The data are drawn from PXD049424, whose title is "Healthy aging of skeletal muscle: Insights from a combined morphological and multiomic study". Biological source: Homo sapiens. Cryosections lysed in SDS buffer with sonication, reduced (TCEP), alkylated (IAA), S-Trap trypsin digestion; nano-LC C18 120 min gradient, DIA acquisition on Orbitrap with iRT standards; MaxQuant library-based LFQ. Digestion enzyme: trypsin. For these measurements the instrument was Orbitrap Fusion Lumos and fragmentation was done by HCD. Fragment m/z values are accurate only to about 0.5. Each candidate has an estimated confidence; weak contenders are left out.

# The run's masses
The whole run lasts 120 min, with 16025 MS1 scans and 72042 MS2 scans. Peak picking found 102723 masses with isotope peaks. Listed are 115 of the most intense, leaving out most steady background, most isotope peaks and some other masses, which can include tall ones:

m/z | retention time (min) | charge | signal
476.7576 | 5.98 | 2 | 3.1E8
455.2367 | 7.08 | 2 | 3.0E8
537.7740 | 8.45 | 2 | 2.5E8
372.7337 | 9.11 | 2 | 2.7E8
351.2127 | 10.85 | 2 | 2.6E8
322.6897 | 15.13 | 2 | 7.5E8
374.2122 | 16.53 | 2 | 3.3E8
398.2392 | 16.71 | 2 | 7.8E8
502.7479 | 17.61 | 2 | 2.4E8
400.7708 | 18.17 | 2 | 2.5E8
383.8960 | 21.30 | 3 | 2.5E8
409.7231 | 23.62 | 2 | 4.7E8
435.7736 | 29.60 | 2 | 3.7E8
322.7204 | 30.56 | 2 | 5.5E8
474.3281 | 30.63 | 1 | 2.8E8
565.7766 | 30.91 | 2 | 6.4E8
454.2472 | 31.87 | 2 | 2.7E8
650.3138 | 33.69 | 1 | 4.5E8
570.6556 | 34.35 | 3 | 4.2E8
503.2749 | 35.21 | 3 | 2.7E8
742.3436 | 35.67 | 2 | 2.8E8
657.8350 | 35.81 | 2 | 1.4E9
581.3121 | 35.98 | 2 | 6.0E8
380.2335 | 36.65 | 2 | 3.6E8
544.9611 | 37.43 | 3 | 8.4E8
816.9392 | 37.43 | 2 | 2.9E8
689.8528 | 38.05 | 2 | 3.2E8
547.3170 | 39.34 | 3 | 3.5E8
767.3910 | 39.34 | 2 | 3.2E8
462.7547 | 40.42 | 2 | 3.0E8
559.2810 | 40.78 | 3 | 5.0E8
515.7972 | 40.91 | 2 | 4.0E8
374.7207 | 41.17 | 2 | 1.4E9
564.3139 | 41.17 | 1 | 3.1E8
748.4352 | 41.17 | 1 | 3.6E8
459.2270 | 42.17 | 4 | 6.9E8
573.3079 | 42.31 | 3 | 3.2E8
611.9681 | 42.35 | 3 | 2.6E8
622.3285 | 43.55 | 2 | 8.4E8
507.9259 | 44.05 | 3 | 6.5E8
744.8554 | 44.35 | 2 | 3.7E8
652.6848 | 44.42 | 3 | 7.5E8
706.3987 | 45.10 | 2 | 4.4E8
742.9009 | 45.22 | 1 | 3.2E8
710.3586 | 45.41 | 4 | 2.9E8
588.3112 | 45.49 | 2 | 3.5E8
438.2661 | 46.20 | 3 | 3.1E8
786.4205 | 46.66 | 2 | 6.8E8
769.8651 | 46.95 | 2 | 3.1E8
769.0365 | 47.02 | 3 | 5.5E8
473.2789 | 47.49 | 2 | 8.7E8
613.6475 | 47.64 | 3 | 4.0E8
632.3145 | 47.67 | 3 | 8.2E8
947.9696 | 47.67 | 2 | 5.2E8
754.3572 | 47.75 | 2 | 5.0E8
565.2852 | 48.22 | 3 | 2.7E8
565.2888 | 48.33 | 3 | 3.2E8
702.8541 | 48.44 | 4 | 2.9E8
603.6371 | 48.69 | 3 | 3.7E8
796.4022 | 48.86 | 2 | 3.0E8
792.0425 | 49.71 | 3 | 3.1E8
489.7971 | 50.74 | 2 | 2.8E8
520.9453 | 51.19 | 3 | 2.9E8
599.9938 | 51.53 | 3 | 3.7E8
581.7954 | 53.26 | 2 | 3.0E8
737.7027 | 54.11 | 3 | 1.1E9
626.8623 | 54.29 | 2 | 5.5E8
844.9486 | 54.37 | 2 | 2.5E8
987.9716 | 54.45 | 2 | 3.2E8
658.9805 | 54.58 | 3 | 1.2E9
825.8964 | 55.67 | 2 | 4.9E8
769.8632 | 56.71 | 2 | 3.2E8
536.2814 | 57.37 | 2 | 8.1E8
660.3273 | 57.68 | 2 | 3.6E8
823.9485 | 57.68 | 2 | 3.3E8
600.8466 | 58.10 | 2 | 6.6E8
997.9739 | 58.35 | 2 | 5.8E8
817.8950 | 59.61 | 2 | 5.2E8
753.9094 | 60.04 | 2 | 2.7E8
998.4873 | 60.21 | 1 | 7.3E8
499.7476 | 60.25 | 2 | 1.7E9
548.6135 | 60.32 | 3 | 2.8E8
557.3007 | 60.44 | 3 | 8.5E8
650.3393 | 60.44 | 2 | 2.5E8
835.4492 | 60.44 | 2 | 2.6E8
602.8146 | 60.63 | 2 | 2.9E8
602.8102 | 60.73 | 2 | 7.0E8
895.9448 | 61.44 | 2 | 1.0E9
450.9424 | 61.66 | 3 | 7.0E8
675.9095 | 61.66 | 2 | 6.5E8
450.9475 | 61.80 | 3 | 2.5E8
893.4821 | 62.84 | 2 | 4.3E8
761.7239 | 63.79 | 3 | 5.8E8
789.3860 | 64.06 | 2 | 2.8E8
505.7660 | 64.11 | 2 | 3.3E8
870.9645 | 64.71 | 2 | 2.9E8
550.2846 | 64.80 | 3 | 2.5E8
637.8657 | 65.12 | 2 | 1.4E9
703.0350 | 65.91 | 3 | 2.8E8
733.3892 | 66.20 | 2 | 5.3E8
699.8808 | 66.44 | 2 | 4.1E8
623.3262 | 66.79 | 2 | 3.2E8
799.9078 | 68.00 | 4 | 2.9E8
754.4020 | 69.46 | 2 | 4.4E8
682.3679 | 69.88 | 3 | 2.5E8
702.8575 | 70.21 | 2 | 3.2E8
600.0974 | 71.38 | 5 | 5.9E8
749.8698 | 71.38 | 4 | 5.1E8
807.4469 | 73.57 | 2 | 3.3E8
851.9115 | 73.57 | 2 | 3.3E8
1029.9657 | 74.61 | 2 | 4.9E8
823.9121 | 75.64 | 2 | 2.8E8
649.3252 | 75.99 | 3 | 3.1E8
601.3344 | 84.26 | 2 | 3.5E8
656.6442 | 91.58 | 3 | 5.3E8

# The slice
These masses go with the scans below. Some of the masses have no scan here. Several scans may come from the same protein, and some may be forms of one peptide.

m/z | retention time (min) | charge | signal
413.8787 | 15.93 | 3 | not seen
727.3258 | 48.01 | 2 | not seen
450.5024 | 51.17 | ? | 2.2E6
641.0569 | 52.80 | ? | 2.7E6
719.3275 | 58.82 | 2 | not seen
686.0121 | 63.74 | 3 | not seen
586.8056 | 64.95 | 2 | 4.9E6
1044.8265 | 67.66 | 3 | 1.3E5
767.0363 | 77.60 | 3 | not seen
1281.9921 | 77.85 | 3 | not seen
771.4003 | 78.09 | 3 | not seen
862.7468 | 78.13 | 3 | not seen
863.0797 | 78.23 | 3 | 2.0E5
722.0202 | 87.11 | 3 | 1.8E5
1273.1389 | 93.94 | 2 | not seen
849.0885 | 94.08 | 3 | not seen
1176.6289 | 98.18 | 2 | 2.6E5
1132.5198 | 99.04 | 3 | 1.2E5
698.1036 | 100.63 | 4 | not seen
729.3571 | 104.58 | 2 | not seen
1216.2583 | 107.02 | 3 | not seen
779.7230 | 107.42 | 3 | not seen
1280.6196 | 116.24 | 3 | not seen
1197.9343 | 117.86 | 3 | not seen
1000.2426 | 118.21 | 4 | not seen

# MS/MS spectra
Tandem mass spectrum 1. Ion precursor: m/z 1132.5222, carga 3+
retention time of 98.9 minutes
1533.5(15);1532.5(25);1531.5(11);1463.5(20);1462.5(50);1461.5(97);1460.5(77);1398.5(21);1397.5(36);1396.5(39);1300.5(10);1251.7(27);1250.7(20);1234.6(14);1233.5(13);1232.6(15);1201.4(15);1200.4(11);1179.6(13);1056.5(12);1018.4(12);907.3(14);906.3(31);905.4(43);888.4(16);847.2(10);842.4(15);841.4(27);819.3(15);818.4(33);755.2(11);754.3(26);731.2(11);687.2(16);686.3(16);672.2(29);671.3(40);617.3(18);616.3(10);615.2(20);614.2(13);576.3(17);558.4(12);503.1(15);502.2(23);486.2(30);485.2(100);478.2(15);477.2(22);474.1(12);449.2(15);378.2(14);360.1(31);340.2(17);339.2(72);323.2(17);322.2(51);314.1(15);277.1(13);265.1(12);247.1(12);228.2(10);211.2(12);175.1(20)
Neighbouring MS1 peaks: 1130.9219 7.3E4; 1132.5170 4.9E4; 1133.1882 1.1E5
Annotated peaks:
y1 +R	175.1
y2 +F	322.2
y3 +Y	485.2
y4 +E	614.2
y5 +G	671.3
y6 +M[Oxidation]	818.4
y7 +S	905.4
y8 +C[Trioxidation]	1056.5
y10 +SG	1200.4
y12 +PY	1460.5
y13 +A	1531.5
b2 +YT	265.1
b3 +I	378.2
b4 +V	477.2
b5 +V	576.3
b12	1179.6
b13 +A	1250.7
b2-H2O	247.1
b5-H2O	558.4
b9-H2O	888.4
b13-H2O	1232.6
b15²⁺ or y12²⁺	731.2
y3 13C	486.2
y6 13C	819.3
y7 13C	906.3
b13-H2O 13C	1233.5
Call: YTIVVSATASDAAPLQYLAPYSGC[Trioxidation]SM[Oxidation]GEYFR, probability 90%

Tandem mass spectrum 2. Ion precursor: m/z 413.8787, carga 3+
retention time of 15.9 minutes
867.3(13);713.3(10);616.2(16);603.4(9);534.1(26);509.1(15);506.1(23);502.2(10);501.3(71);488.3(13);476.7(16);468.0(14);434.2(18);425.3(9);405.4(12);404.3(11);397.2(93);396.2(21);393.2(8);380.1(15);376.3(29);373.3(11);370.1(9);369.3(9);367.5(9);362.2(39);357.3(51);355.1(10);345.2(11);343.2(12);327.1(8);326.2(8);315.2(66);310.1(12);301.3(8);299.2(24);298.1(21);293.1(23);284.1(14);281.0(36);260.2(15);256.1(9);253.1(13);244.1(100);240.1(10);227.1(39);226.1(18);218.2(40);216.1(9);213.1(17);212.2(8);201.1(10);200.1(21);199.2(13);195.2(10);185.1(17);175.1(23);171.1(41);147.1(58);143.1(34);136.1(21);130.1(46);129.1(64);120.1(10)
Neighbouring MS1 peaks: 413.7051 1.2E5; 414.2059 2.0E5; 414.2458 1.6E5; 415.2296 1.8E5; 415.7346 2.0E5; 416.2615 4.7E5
Annotated peaks:
y1 +K	147.1
y2 +I	260.2
y3 +I	373.3
y4 +D	488.3
y5 +D	603.4
b2 +[Formyl]-DH	281.0
b3 +V	380.1
b4 +E	509.1
b7 +KDD	867.3
b7²⁺	434.2
y1-H2O	129.1
b3-H2O	362.2
a2	253.1
Call: [Formyl]-DHVEKDDIIK, probability 75%; or something unlisted, probability 25%

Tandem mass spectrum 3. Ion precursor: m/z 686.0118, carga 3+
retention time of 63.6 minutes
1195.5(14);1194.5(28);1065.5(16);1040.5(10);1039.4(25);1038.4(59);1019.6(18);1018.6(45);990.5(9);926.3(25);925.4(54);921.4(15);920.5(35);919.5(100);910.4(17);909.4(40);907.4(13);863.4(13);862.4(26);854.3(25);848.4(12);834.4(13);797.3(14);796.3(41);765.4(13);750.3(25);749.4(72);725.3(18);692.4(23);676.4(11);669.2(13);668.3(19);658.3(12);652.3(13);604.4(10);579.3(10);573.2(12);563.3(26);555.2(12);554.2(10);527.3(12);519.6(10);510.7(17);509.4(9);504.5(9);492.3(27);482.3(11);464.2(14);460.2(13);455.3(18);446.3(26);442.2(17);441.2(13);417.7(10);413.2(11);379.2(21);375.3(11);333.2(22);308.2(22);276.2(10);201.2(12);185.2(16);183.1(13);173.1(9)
Annotated peaks:
y2 +EK	276.2
y3 +G	333.2
y4 +I	446.3
y5 +C[Glutathione]	854.3
y6 +A	925.4
y7 +I	1038.4
y9 +GV	1194.5
b3 +VAH	308.2
b4 +A	379.2
b5 +L	492.3
b6 +A	563.3
b7 +E	692.4
b8 +G	749.4
b8²⁺	375.3
b10 +LG	919.5
b10²⁺	460.2
b11 +V	1018.6
y6-H2O	907.4
b9 or b15²⁺	862.4
b8 13C	750.3
b10 13C	920.5
y6 13C	926.3
b11 13C	1019.6
y7 13C	1039.4
y9 13C	1195.5
Call: VAHALAEGLGVIAC[Glutathione]IGEK, probability 90%

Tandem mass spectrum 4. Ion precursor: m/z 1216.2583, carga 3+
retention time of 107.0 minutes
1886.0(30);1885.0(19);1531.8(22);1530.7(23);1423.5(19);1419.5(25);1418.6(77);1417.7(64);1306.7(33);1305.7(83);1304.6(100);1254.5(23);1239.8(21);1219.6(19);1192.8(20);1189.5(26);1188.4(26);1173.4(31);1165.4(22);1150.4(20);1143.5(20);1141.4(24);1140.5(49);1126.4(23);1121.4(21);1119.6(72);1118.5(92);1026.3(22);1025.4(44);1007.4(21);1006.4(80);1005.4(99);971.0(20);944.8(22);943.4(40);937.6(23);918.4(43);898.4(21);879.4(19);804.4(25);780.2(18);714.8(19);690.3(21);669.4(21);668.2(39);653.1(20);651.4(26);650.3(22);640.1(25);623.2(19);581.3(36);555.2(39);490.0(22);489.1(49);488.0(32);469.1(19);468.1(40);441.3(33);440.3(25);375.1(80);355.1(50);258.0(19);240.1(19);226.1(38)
Annotated peaks:
y4	489.1
y7 +DSL	804.4
y8 +N	918.4
y9 +S	1005.4
y10 +I	1118.5
y12 +SV	1304.6
y12²⁺	653.1
y13 +I	1417.7
y14 +L	1530.7
y17 +PQE	1885.0
y17²⁺	943.4
y22²⁺	1254.5
b4	488.0
b8	1025.4
b9 +D	1140.5
y2-H2O	258.0
b7-NH3	879.4
y3 or b3	375.1
y9 13C	1006.4
b8 13C	1026.3
y10 13C	1119.6
b9 13C	1141.4
y12 13C	1305.7
y14 13C	1531.8
Call: FVQIC[Trioxidation]KEEDFM[Oxidation]QLSPQELISVISNDSLNVEK, probability 30%; or FVQIC[Trioxidation]KEEDFMQLSP[Oxidation]QELISVISNDSLNVEK, probability 5%; or something unlisted, probability 65%

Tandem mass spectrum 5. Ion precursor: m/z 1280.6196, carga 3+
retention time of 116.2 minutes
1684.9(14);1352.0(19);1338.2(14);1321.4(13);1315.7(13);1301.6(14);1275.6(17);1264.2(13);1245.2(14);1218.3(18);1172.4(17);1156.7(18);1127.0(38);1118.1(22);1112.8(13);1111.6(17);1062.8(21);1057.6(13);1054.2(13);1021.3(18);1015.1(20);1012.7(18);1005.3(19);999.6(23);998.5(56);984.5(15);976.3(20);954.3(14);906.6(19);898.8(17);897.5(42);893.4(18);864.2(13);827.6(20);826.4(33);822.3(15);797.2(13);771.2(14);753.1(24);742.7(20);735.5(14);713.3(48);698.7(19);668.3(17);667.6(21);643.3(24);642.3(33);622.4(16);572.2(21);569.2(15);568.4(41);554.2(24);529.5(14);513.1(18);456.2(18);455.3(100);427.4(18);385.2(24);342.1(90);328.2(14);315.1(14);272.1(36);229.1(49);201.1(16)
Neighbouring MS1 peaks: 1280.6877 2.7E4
Annotated peaks:
y2 +PR	272.1
y3 +I	385.2
y4 +Q	513.1
y5 +E	642.3
y6 +A	713.3
y7 +L	826.4
y8 +A	897.5
y9 +T	998.5
y10 +L	1111.6
y13²⁺ +EC[Glutathione]Y	906.6
y17²⁺	1127.0
y20²⁺ +AYD	1301.6
b2 +DL	229.1
b3 +I	342.1
b4 +L	455.3
b5 +L	568.4
b16	1684.9
b17²⁺ +T	893.4
b19²⁺ +EN	1015.1
y17-H2O²⁺	1118.1
a2	201.1
b4 13C	456.2
b5 13C	569.2
y9 13C	999.6
Call: DLILLVNDTAAVAYDPTENEC[Glutathione]YLTALAEQIPR, probability 85%; or something unlisted, probability 15%

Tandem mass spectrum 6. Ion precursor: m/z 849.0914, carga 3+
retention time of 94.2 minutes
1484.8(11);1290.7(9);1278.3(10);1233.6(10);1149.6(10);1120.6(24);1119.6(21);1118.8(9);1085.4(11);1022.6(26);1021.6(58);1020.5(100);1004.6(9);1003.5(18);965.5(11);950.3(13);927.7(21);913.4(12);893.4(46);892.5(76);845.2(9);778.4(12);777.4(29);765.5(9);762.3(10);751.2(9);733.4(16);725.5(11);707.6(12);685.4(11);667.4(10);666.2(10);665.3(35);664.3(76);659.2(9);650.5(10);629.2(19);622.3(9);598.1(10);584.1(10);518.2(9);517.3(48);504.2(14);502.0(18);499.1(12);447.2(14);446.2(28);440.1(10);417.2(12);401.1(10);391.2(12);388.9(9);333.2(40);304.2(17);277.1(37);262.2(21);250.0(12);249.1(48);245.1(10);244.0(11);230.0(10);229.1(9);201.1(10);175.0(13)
Annotated peaks:
y1 +R	175.0
y2 +S	262.2
y3 +A	333.2
y4 +L	446.2
y5 +A	517.3
y6 +F	664.3
y7 +I	777.4
y8 +D	892.5
y9 +Q	1020.5
y10 +V	1119.6
y11 +N	1233.6
y12 +G	1290.7
b2 +YL	277.1
b3 +Y	440.1
b5 +SA	598.1
b6 +S	685.4
b8 +ID	913.4
y18-H2O²⁺	965.5
b6-H2O	667.4
a2	249.1
y5 13C	518.2
y6 13C	665.3
y7 13C	778.4
y8 13C	893.4
y9 13C	1021.6
Call: YLYSASIDLNDGNVQDIFALASR, probability 99%

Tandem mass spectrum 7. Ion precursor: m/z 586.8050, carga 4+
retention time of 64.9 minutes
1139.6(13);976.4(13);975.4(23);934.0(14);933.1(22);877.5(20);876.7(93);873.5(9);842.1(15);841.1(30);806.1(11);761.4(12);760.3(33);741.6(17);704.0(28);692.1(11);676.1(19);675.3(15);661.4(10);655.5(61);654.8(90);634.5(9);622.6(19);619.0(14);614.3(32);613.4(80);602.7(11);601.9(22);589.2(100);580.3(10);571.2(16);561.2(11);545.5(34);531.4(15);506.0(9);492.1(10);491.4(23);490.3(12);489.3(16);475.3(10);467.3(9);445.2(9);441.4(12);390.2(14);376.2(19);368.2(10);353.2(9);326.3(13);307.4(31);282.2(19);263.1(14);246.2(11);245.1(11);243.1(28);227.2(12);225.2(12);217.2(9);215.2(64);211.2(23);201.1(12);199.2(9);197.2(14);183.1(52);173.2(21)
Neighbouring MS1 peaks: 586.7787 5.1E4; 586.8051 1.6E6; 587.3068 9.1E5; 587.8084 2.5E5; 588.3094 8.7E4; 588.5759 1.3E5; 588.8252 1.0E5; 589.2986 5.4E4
Annotated peaks: no ion series assigned
Call: unknown

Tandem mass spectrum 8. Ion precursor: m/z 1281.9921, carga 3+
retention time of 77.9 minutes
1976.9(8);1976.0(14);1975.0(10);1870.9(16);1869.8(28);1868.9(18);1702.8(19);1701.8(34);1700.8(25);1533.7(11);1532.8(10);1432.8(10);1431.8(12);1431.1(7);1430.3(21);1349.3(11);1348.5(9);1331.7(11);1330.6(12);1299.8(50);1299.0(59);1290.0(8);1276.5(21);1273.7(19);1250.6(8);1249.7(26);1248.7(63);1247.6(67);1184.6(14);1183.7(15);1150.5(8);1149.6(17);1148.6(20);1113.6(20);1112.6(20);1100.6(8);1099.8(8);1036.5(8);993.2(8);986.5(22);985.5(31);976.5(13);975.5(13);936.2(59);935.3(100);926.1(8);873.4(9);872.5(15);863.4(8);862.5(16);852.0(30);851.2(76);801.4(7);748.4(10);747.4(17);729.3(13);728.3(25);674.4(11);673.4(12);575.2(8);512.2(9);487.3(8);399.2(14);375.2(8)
Annotated peaks: no ion series assigned
Call: unassigned

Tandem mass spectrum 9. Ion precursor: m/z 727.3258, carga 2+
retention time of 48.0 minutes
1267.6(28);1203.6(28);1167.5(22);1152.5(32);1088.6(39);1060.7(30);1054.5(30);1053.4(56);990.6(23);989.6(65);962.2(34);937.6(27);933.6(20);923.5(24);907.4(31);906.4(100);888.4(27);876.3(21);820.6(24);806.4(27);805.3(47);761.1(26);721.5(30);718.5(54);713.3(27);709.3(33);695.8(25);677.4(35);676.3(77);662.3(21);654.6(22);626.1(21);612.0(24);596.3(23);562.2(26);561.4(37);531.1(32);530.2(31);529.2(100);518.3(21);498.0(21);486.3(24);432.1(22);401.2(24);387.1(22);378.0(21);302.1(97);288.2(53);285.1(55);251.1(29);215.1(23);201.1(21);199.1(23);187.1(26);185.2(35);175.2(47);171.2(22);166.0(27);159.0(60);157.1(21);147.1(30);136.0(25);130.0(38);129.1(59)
Annotated peaks:
y1 +R	175.2
y3 +QE	432.1
y4 +P	529.2
y5 +F	676.3
y6 +E	805.3
y7 +T	906.4
y8 +M[Oxidation]	1053.4
y9 +V	1152.5
y10 +D	1267.6
b2 +WD	302.1
b3 +V	401.2
y1-H2O	157.1
y7-H2O	888.4
precursor-H2O²⁺	718.5
y4 13C	530.2
y5 13C	677.4
y6 13C	806.4
y7 13C	907.4
y8 13C	1054.5
Call: WDVM[Oxidation]TEFPQER, probability 99%

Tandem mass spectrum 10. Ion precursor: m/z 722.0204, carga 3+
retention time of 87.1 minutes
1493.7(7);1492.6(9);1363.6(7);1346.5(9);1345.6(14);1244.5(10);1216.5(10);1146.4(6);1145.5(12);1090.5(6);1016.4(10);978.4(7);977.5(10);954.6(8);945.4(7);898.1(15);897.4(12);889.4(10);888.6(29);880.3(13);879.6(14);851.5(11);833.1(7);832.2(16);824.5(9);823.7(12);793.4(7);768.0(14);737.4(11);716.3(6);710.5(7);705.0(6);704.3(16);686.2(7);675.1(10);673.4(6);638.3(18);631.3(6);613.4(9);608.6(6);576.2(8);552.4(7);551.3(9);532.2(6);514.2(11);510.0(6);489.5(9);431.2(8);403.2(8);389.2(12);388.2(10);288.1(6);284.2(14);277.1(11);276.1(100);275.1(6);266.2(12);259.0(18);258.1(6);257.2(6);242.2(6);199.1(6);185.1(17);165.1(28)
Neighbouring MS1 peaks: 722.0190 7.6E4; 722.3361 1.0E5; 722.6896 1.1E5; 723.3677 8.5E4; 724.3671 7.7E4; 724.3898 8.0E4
Annotated peaks:
y2 +QK	275.1
y3 +L	388.2
y4 +Y	551.3
y5 +S	638.3
y6 +V	737.4
y7 +C[Glutathione]	1145.5
y8 +V	1244.5
y9 +T	1345.6
y9²⁺	673.4
y10 +F	1492.6
y13²⁺ +PSV	888.6
b2 +FQ	276.1
b3 +I	389.2
y2-H2O	257.2
b2-NH3	259.0
precursor-H2O³⁺	716.3
y7 13C	1146.4
y9 13C	1346.5
y10 13C	1493.7
Call: FQIPSVFTVC[Glutathione]VSYLQK, probability 90%

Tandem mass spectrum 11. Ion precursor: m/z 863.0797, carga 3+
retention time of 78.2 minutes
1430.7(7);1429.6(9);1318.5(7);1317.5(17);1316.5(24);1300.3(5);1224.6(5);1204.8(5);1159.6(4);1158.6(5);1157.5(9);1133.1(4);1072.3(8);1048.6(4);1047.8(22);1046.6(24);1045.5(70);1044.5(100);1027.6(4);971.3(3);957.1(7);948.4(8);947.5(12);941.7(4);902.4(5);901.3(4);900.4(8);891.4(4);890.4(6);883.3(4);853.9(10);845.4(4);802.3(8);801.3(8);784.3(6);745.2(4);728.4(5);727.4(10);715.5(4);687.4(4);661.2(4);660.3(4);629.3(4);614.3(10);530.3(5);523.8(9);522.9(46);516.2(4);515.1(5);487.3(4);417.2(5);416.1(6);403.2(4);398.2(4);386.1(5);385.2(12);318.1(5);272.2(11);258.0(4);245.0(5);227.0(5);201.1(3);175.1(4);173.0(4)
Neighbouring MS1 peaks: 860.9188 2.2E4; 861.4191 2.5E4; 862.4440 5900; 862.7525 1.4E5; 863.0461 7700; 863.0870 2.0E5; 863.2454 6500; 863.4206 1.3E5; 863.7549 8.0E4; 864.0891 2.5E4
Annotated peaks:
y1 +R	175.1
y2 +P	272.2
y3 +I	385.2
y5 +ND	614.3
y6 +L	727.4
y7 +Y	890.4
y8 +G	947.5
y9 +P	1044.5
y9²⁺	522.9
y10 +L	1157.5
b5	416.1
b6 +V	515.1
b8 +N[Deamidated]G	687.4
b9 +D	802.3
y9-NH3	1027.6
b5-H2O	398.2
b9-H2O	784.3
b10-H2O	883.3
y6 13C	728.4
y7 13C	891.4
y8 13C	948.4
y9 13C	1045.5
Call: TGAGEVN[Deamidated]GDVGDEDLLPGYLNDIPR, probability 65%; or TGAGEVNGDVGDEDLLPGYLNDIPR selected as M+1, probability 25%

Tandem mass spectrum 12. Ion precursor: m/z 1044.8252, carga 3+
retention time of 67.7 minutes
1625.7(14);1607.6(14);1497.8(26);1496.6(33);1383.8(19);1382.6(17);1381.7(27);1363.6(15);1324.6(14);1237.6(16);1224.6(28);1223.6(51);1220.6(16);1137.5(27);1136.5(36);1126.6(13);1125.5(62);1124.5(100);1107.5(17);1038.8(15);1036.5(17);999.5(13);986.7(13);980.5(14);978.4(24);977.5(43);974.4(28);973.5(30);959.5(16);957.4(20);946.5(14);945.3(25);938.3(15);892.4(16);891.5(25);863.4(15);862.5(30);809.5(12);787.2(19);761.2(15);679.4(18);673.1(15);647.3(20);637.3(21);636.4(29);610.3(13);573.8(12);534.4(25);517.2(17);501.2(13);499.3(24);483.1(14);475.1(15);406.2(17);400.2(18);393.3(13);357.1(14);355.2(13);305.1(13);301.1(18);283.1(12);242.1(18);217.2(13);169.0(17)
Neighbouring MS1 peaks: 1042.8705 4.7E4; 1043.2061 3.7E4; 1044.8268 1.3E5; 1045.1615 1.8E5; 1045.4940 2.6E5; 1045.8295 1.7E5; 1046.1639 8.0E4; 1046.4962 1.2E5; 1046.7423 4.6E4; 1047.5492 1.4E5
Annotated peaks:
y3 +SAK	305.1
y4 +T	406.2
y5 +Q	534.4
y6 +I	647.3
y8 +TN	862.5
y9 +D	977.5
y10 +F	1124.5
y11 +V	1223.6
y12 +T	1324.6
y13 +G	1381.7
y14 +D	1496.6
y19²⁺	999.5
b3 +KGD	301.1
b4 +V	400.2
b5 +V	499.3
b6 +H	636.4
b7 +C[Trioxidation]	787.2
b8 +W	973.5
b9 +Y	1136.5
b10 +T	1237.6
y5-NH3	517.2
y9-H2O	959.5
y10-NH3	1107.5
b2-NH3	169.0
b3-H2O	283.1
precursor-H2O³⁺	1038.8
y8 13C	863.4
y9 13C	978.4
y10 13C	1125.5
b9 13C	1137.5
y11 13C	1224.6
y13 13C	1382.6
y14 13C	1497.8
Call: KGDVVHC[Trioxidation]WYTGTLQDGTVFDTNIQTSAK, probability 90%

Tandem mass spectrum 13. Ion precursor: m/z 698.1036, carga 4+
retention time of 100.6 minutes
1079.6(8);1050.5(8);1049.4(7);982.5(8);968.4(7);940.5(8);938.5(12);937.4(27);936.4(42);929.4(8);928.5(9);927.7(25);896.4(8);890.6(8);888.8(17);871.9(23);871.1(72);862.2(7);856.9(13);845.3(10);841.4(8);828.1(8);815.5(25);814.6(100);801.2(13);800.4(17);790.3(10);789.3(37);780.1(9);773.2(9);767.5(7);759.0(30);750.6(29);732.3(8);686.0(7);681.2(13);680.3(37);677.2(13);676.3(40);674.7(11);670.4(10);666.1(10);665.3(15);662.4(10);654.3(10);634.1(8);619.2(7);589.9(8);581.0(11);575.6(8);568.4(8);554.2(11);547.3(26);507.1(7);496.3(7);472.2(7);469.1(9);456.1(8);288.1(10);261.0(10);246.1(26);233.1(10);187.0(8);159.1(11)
Annotated peaks:
y2 +AR	246.1
y4 +WD	547.3
y5 +E	676.3
y6 +L	789.3
y7 +F	936.4
y8 +L	1049.4
y11²⁺ +GQL	674.7
b6	773.2
b13²⁺	750.6
b14²⁺ +Q	814.6
b15²⁺ +L	871.1
b16²⁺ +L	927.7
b2-H2O	261.0
b11²⁺ or y11-H2O²⁺	665.3
imm(W)	159.1
y5 13C	677.2
y6 13C	790.3
y7 13C	937.4
Call: YDIMHLRPMGDLGQLLFLEWDAR, probability 99%

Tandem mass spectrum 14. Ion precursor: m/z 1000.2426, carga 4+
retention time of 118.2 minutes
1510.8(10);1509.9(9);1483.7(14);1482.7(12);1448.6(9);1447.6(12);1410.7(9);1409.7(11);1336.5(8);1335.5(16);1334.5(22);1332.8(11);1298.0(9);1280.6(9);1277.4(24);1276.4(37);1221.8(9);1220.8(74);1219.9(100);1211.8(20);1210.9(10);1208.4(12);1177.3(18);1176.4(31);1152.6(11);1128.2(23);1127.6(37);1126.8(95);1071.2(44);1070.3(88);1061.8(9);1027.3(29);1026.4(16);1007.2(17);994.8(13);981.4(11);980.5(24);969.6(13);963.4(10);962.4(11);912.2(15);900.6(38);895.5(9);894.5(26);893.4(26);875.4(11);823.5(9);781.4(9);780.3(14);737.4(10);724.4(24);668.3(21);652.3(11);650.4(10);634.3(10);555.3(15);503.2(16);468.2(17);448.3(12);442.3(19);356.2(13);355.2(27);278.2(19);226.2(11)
Annotated peaks:
y2 +MK	278.2
y4 +AV	448.3
y6 +FE	724.4
y7 +V	823.5
y8 +A	894.5
y10 +EE	1152.6
y11 +K	1280.6
y12 +E	1409.7
y16²⁺	912.2
y17²⁺ +D	969.6
y18²⁺ +N	1026.4
y19²⁺ +S	1070.3
y20²⁺ +I	1126.8
y21²⁺ +V	1176.4
y22²⁺ +S	1219.9
y23²⁺ +I	1276.4
y24²⁺ +L	1332.8
y27²⁺ +PQE	1509.9
y27³⁺	1007.2
b5	652.3
b6 +Q	780.3
b7 +L	893.4
b8 +S	980.5
b11 +PQE	1334.5
b12 +L	1447.6
b4-H2O	503.2
b5-H2O	634.3
b7-H2O	875.4
b8-H2O	962.4
b6 13C	781.4
y8 13C	895.5
b8 13C	981.4
b11 13C	1335.5
y12 13C	1410.7
b12 13C	1448.6
Call: EEDFMQLSPQELISVISNDSLNVEKEEAVFEAVMK, probability 99%

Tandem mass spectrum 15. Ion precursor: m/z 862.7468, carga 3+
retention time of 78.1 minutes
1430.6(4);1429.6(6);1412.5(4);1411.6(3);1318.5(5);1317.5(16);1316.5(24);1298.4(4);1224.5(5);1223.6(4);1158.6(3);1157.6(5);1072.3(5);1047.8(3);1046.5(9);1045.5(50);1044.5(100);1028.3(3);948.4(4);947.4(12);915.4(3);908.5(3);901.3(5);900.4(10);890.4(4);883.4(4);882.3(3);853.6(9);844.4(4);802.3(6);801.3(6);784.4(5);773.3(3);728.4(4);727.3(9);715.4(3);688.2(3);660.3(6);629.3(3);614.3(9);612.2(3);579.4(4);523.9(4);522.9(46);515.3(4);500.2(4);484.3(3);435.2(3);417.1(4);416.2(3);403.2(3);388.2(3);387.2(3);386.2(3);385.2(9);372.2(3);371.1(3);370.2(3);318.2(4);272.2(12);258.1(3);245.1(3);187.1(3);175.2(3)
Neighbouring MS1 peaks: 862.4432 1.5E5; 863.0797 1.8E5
Annotated peaks:
y1 +R	175.2
y2 +P	272.2
y3 +I	385.2
y4 +D	500.2
y5 +N	614.3
y6 +L	727.3
y7 +Y	890.4
y8 +G	947.4
y9 +P	1044.5
y9²⁺	522.9
y10 +L	1157.6
y10²⁺	579.4
b5	416.2
b6 +V	515.3
b7 +N	629.3
b9 +GD	801.3
b10 +V	900.4
b12 +GD	1072.3
b14 +ED	1316.5
b15 +L	1429.6
b15²⁺	715.4
b7-NH3	612.2
b10-H2O	882.3
b10-NH3	883.4
b14-H2O	1298.4
b15-H2O	1411.6
b15-NH3	1412.5
a9	773.3
y3 13C	386.2
y6 13C	728.4
b10 13C	901.3
y8 13C	948.4
y9 13C	1045.5
y10 13C	1158.6
b14 13C	1317.5
b15 13C	1430.6
Call: TGAGEVNGDVGDEDLLPGYLNDIPR, probability 99%

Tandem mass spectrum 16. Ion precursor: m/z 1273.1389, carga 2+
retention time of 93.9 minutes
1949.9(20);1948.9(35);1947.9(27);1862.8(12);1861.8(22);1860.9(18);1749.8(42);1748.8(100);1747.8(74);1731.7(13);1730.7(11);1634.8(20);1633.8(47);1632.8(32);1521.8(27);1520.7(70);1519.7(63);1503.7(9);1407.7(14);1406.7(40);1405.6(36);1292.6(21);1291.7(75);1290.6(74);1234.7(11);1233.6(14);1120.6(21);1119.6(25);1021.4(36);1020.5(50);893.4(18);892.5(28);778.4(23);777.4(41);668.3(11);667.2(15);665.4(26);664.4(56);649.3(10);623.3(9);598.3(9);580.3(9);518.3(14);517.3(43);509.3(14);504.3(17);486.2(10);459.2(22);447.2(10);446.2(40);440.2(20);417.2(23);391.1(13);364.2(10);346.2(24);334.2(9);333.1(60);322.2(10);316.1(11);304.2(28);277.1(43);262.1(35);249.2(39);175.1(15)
Same neutral mass as scan 6, at another charge and at about the same time. The peaks in common include scan 6's y5, y6, y7, y8, y9, y10, y11 and y12.
Annotated peaks:
y1 +R	175.1
y2 +S	262.1
y3 +A	333.1
y4 +L	446.2
y5 +A	517.3
y6 +F	664.4
y7 +I	777.4
y8 +D	892.5
y9 +Q	1020.5
y10 +V	1119.6
y11 +N	1233.6
y12 +G	1290.6
y13 +D	1405.6
y14 +N	1519.7
y15 +L	1632.8
y16 +D	1747.8
y17 +I	1860.9
y18 +S	1947.9
b2 +YL	277.1
b3 +Y	440.2
b5 +SA	598.3
y3-NH3	316.1
y16-NH3	1730.7
b4-H2O	509.3
b5-H2O	580.3
b6-H2O	667.2
a2	249.2
y4 13C	447.2
y5 13C	518.3
y6 13C	665.4
y7 13C	778.4
y8 13C	893.4
y9 13C	1021.4
y10 13C	1120.6
y11 13C	1234.7
y12 13C	1291.7
y13 13C	1406.7
y14 13C	1520.7
y16-NH3 13C	1731.7
y17 13C	1861.8
y18 13C	1948.9
Call: YLYSASIDLNDGNVQDIFALASR, probability 99%

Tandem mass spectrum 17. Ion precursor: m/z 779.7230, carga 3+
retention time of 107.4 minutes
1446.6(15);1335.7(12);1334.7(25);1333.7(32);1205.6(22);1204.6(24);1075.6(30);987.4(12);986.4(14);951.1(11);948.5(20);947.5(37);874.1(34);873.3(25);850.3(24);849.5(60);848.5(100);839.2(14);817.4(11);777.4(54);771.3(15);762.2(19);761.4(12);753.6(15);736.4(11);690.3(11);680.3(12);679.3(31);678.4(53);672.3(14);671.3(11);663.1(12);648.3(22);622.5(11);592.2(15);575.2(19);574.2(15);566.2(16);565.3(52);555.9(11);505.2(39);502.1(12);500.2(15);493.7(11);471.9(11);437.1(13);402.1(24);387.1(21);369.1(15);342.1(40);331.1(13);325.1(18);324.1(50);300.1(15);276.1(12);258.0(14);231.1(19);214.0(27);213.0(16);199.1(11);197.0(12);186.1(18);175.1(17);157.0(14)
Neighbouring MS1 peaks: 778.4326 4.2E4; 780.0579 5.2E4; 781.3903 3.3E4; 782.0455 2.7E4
Annotated peaks:
y1 +R	175.1
y3 +GV	331.1
y4 +A	402.1
y5 +Y	565.3
y6 +I	678.4
y7 +V	777.4
y8 +A	848.5
y9 +V	947.5
y10 +Q	1075.6
y11 +E	1204.6
y12 +E	1333.7
y13 +I	1446.6
b1 +[Formyl]-Q	157.0
b2 +G	214.0
b3 +Q	342.1
b4 +Y	505.2
b5 +S	592.2
b2-NH3	197.0
b3-H2O	324.1
b5-H2O	574.2
b5-NH3	575.2
b6-H2O	671.3
b6-NH3	672.3
b9-H2O	986.4
b13-H2O²⁺	736.4
a2	186.1
b8-H2O or y16²⁺	873.3
y5 13C	566.2
y8 13C	849.5
y9 13C	948.5
y11 13C	1205.6
y12 13C	1334.7
Call: [Formyl]-QGQYSPMAIEEQVAVIYAGVR, probability 85%; or something unlisted, probability 15%

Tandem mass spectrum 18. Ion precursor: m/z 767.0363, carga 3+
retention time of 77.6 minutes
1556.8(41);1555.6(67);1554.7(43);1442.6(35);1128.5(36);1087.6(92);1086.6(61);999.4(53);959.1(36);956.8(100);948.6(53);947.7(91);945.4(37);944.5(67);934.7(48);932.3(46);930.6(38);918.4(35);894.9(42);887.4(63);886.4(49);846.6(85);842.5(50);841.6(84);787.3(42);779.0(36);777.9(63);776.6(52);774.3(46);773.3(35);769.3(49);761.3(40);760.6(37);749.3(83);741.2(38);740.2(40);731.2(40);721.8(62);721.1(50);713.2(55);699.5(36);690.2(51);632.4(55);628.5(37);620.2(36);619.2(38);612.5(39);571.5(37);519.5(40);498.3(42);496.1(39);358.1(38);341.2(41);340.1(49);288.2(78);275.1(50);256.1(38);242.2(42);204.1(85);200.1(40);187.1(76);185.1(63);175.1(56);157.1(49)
Annotated peaks: no ion series assigned
Call: unidentified

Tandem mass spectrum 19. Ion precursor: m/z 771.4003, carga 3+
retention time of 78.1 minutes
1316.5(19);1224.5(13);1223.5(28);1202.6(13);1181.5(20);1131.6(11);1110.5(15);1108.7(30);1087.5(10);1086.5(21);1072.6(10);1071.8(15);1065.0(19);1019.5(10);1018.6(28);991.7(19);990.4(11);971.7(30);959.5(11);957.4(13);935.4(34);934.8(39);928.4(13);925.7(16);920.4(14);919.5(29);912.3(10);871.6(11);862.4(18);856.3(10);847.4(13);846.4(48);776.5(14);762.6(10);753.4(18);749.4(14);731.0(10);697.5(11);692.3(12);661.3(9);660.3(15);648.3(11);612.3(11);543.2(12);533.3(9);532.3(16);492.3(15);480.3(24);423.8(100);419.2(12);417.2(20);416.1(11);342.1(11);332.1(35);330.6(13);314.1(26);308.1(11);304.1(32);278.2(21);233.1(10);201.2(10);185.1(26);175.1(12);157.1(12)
Relative to scan 3, this peptide measures about 256.17 Da heavier. Recurring here: that scan's b3, b5, b7, b8, b10 and b11. Shifted by that mass: that scan's y2 to 532.3 (y4 here), y5 to 1110.5 (y9 here), y6 to 1181.5 (y10 here).
Annotated peaks:
y1 +R	175.1
y2 +E	304.1
y3 +D	419.2
y4 +L	532.3
y5 +K	660.3
y7 +GE	846.4
y7²⁺	423.8
y8 +I	959.5
y8²⁺	480.3
y9 +C[Trioxidation]	1110.5
y10 +A	1181.5
y12²⁺ +VI	697.5
y20²⁺	1071.8
b3 +VAH	308.1
b5 +AL	492.3
b7 +AE	692.3
b8 +G	749.4
b9 +L	862.4
b10 +G	919.5
b11 +V	1018.6
b12 +I	1131.6
b13 +A	1202.6
b16²⁺ +C[Trioxidation]IG	762.6
y1-H2O	157.1
b16-H2O²⁺	753.4
y7 13C	847.4
b10 13C	920.4
b11 13C	1019.5
Call: VAHALAEGLGVIAC[Trioxidation]IGEKLDER, probability 90%

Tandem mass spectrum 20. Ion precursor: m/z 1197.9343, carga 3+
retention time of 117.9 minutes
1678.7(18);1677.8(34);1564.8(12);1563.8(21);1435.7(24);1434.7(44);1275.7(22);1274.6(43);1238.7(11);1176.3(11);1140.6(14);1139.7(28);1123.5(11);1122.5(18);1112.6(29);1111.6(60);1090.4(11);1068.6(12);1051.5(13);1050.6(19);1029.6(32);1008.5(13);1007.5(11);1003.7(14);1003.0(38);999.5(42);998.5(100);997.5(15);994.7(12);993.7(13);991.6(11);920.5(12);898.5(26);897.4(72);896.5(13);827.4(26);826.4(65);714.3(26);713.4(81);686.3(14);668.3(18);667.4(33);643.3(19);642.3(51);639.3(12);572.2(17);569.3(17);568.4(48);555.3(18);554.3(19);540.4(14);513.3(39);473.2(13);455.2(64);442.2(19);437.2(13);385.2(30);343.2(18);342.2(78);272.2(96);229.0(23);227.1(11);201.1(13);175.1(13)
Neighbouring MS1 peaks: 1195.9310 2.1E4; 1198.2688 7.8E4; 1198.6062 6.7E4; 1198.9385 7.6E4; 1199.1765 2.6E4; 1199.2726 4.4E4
Against scan 5, the neutral mass is about 248.06 Da lighter. The peaks in common include scan 5's y3, y4, y5, y6, y7, y8, y9 and y10. Moved by the same mass, divided by the ion's charge: that scan's y17²⁺ to 1003.0.
Annotated peaks:
y1 +R	175.1
y2 +P	272.2
y3 +I	385.2
y4 +Q	513.3
y5 +E	642.3
y6 +A	713.4
y7 +L	826.4
y8 +A	897.4
y9 +T	998.5
y10 +L	1111.6
y11 +Y	1274.6
y12 +C[Carbamidomethyl]	1434.7
y13 +E	1563.8
y14 +N	1677.8
y17²⁺ +PTE	1003.0
b2 +DL	229.0
b3 +I	342.2
b4 +L	455.2
b5 +L	568.4
b6 +V	667.4
b8 +ND	896.5
b9 +T	997.5
b10 +A	1068.6
b11 +A	1139.7
b12 +V	1238.7
b4-H2O	437.2
b10-H2O	1050.6
b11-NH3	1122.5
a2	201.1
b5 13C	569.3
y5 13C	643.3
b6 13C	668.3
y6 13C	714.3
y7 13C	827.4
y8 13C	898.5
y9 13C	999.5
y10 13C	1112.6
b11-NH3 13C	1123.5
b11 13C	1140.6
y11 13C	1275.7
y12 13C	1435.7
y13 13C	1564.8
y14 13C	1678.7
Call: DLILLVNDTAAVAYDPTENEC[Carbamidomethyl]YLTALAEQIPR, probability 99%

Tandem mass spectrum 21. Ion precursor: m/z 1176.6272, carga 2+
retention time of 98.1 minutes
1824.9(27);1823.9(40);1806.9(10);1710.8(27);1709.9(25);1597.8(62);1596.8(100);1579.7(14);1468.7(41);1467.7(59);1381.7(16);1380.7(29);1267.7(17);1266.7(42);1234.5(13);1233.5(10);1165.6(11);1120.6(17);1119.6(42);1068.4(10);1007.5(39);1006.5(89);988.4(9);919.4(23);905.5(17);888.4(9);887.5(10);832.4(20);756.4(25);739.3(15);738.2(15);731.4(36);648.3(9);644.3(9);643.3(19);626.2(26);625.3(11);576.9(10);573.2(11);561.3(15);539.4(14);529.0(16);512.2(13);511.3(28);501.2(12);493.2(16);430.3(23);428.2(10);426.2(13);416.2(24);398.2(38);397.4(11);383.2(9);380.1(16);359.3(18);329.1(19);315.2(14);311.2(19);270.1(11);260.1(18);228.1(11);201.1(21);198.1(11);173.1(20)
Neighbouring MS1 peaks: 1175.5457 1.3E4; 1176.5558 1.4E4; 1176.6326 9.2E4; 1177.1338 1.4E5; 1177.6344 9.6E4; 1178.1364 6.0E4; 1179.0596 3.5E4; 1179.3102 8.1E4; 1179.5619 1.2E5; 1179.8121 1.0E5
Annotated peaks:
y2 +LK	260.1
y3 +V	359.3
y4 +A	430.3
y5 +M	561.3
y7 +GL	731.4
y8 +T	832.4
y9 +S	919.4
y10 +S	1006.5
y11 +I	1119.6
y12 +F	1266.7
y13 +N	1380.7
y14 +S	1467.7
y15 +E	1596.8
y16 +I	1709.9
y17 +N	1823.9
b2 +SL	201.1
b3 +Q	329.1
b4 +S	416.2
b6 +LN	643.3
b7 +I	756.4
b11	1233.5
y10-H2O	988.4
y15-NH3	1579.7
y17-NH3	1806.9
b3-H2O	311.2
b4-H2O	398.2
b5-H2O	511.3
b6-H2O	625.3
b6-NH3	626.2
b7-NH3	739.3
b10-H2O	1068.4
a2	173.1
a5	501.2
b6 13C	644.3
y10 13C	1007.5
y11 13C	1120.6
y12 13C	1267.7
y13 13C	1381.7
y14 13C	1468.7
y15 13C	1597.8
y16 13C	1710.8
y17 13C	1824.9
Call: SLQSLNIESNFISSTGLMAVLK, probability 99%

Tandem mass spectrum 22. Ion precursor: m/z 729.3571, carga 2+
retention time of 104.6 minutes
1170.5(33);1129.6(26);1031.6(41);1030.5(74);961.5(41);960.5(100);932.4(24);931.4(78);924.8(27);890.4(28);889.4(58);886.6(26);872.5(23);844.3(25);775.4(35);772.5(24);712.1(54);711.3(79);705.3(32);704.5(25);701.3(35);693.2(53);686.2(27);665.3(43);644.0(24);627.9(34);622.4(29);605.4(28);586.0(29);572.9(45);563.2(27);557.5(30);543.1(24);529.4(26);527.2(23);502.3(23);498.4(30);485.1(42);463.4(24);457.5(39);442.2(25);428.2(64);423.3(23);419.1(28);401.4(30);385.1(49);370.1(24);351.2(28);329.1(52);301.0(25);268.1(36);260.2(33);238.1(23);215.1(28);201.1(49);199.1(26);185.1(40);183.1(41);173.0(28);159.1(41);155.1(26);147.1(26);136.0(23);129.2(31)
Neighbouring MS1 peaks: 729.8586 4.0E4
Annotated peaks:
y3 +MLR	419.1
y5 +AD	605.4
y6 +V	704.5
y7 +A	775.4
y8 +N	889.4
y9 +A	960.5
y11²⁺ +PI	586.0
b2 +[Formyl]-SG	173.0
b4 +DP	385.1
b5 +I	498.4
y8-NH3	872.5
b2-H2O	155.1
b7-H2O	665.3
a3	260.2
y11 or b12	1170.5
y8 13C	890.4
y9 13C	961.5
Call: [Formyl]-SGDPIANAVADMLR, probability 90%

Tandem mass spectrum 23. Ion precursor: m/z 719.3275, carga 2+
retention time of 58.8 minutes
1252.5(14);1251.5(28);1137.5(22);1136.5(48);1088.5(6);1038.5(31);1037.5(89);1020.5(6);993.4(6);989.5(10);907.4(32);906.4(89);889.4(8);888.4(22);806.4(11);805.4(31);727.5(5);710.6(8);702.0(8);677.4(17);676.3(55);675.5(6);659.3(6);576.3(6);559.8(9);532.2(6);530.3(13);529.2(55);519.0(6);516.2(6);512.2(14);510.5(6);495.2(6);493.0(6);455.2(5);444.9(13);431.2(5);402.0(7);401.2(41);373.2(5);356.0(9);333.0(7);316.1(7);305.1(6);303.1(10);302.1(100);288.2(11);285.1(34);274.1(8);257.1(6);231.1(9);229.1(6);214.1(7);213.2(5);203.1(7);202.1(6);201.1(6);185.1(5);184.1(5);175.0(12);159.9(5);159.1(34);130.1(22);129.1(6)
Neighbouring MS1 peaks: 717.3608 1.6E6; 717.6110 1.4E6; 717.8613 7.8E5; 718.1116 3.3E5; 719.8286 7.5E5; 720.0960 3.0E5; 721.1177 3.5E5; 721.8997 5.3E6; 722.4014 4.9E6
Compared with scan 9, the neutral mass is about 16.00 Da lighter. Recurring here: that scan's b2, b3, y1, y4, y5, y6 and y7. Moved by the same mass: that scan's y8 to 1037.5, y9 to 1136.5, y10 to 1251.5.
Annotated peaks:
y1 +R	175.0
y4 +PQE	529.2
y5 +F	676.3
y6 +E	805.4
y7 +T	906.4
y8 +M	1037.5
y9 +V	1136.5
y10 +D	1251.5
b2 +WD	302.1
b3 +V	401.2
b4 +M	532.2
y4-NH3	512.2
y5-NH3	659.3
y7-H2O	888.4
y7-H2O²⁺	444.9
y8-NH3	1020.5
y9-H2O²⁺	559.8
a2	274.1
a3	373.2
b3 13C	402.0
y4 13C	530.3
y5 13C	677.4
y6 13C	806.4
y7 13C	907.4
y8 13C	1038.5
y9 13C	1137.5
y10 13C	1252.5
Call: WDVMTEFPQER, probability 99%

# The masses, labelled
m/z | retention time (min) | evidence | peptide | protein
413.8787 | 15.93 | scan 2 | [Formyl]-DHVEKDDIIK (uncertain) | KLHL41, if the peptide is right
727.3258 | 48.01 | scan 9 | WDVM[Oxidation]TEFPQER | KLHL41
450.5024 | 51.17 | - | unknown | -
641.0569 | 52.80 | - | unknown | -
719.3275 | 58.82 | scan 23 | WDVMTEFPQER | KLHL41
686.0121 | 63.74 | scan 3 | VAHALAEGLGVIAC[Glutathione]IGEK | TPI1
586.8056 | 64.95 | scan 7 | unknown | -
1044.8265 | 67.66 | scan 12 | KGDVVHC[Trioxidation]WYTGTLQDGTVFDTNIQTSAK | FKBP3
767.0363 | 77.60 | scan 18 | unknown | -
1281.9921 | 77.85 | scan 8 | unknown | -
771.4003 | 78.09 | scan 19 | VAHALAEGLGVIAC[Trioxidation]IGEKLDER | TPI1
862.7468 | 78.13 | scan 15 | TGAGEVNGDVGDEDLLPGYLNDIPR | KLHL41
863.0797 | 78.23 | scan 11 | TGAGEVN[Deamidated]GDVGDEDLLPGYLNDIPR (modification uncertain) | KLHL41
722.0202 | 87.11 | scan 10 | FQIPSVFTVC[Glutathione]VSYLQK | KLHL41
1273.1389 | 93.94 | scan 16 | YLYSASIDLNDGNVQDIFALASR | KLHL41
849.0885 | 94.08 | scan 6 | YLYSASIDLNDGNVQDIFALASR | KLHL41
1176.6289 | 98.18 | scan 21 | SLQSLNIESNFISSTGLMAVLK | TMOD4
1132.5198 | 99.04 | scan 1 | YTIVVSATASDAAPLQYLAPYSGC[Trioxidation]SM[Oxidation]GEYFR | ATP5F1A
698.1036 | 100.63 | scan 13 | YDIMHLRPMGDLGQLLFLEWDAR | NDUFA9
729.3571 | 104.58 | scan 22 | [Formyl]-SGDPIANAVADMLR | TMOD4
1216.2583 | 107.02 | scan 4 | FVQIC[Trioxidation]KEEDFM[Oxidation]QLSPQELISVISNDSLNVEK (only a guess) | KLHL41, if the peptide is right
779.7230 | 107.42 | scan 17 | [Formyl]-QGQYSPMAIEEQVAVIYAGVR | ATP5F1A
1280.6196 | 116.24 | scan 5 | DLILLVNDTAAVAYDPTENEC[Glutathione]YLTALAEQIPR | KLHL41
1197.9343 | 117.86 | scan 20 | DLILLVNDTAAVAYDPTENEC[Carbamidomethyl]YLTALAEQIPR | KLHL41
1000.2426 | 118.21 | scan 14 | EEDFMQLSPQELISVISNDSLNVEKEEAVFEAVMK | KLHL41

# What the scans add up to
- Scans 1 and 17: 2 peptides of ATP synthase F(1) complex subunit alpha, mitochondrial (ATP5F1A, P25705). These scans cover residues 271-301 and 473-493 of its 553 residues.
- Scans 3 and 19: 2 peptides of Triosephosphate isomerase (TPI1, P60174). These scans cover residues 114-135 of its 249 residues.
- Scans 5, 6, 9, 10, 11, 14, 15, 16, 20 and 23: 6 peptides of Kelch-like protein 41 (KLHL41, O60662). These scans cover residues 90-128, 168-202, 273-297, 304-335 and 522-532 of its 606 residues. Scans 2 and 4 may belong here too.
- Scans 21 and 22: 2 peptides of Tropomodulin-4 (TMOD4, Q9NZQ9). These scans cover residues 236-249 and 253-274 of its 345 residues.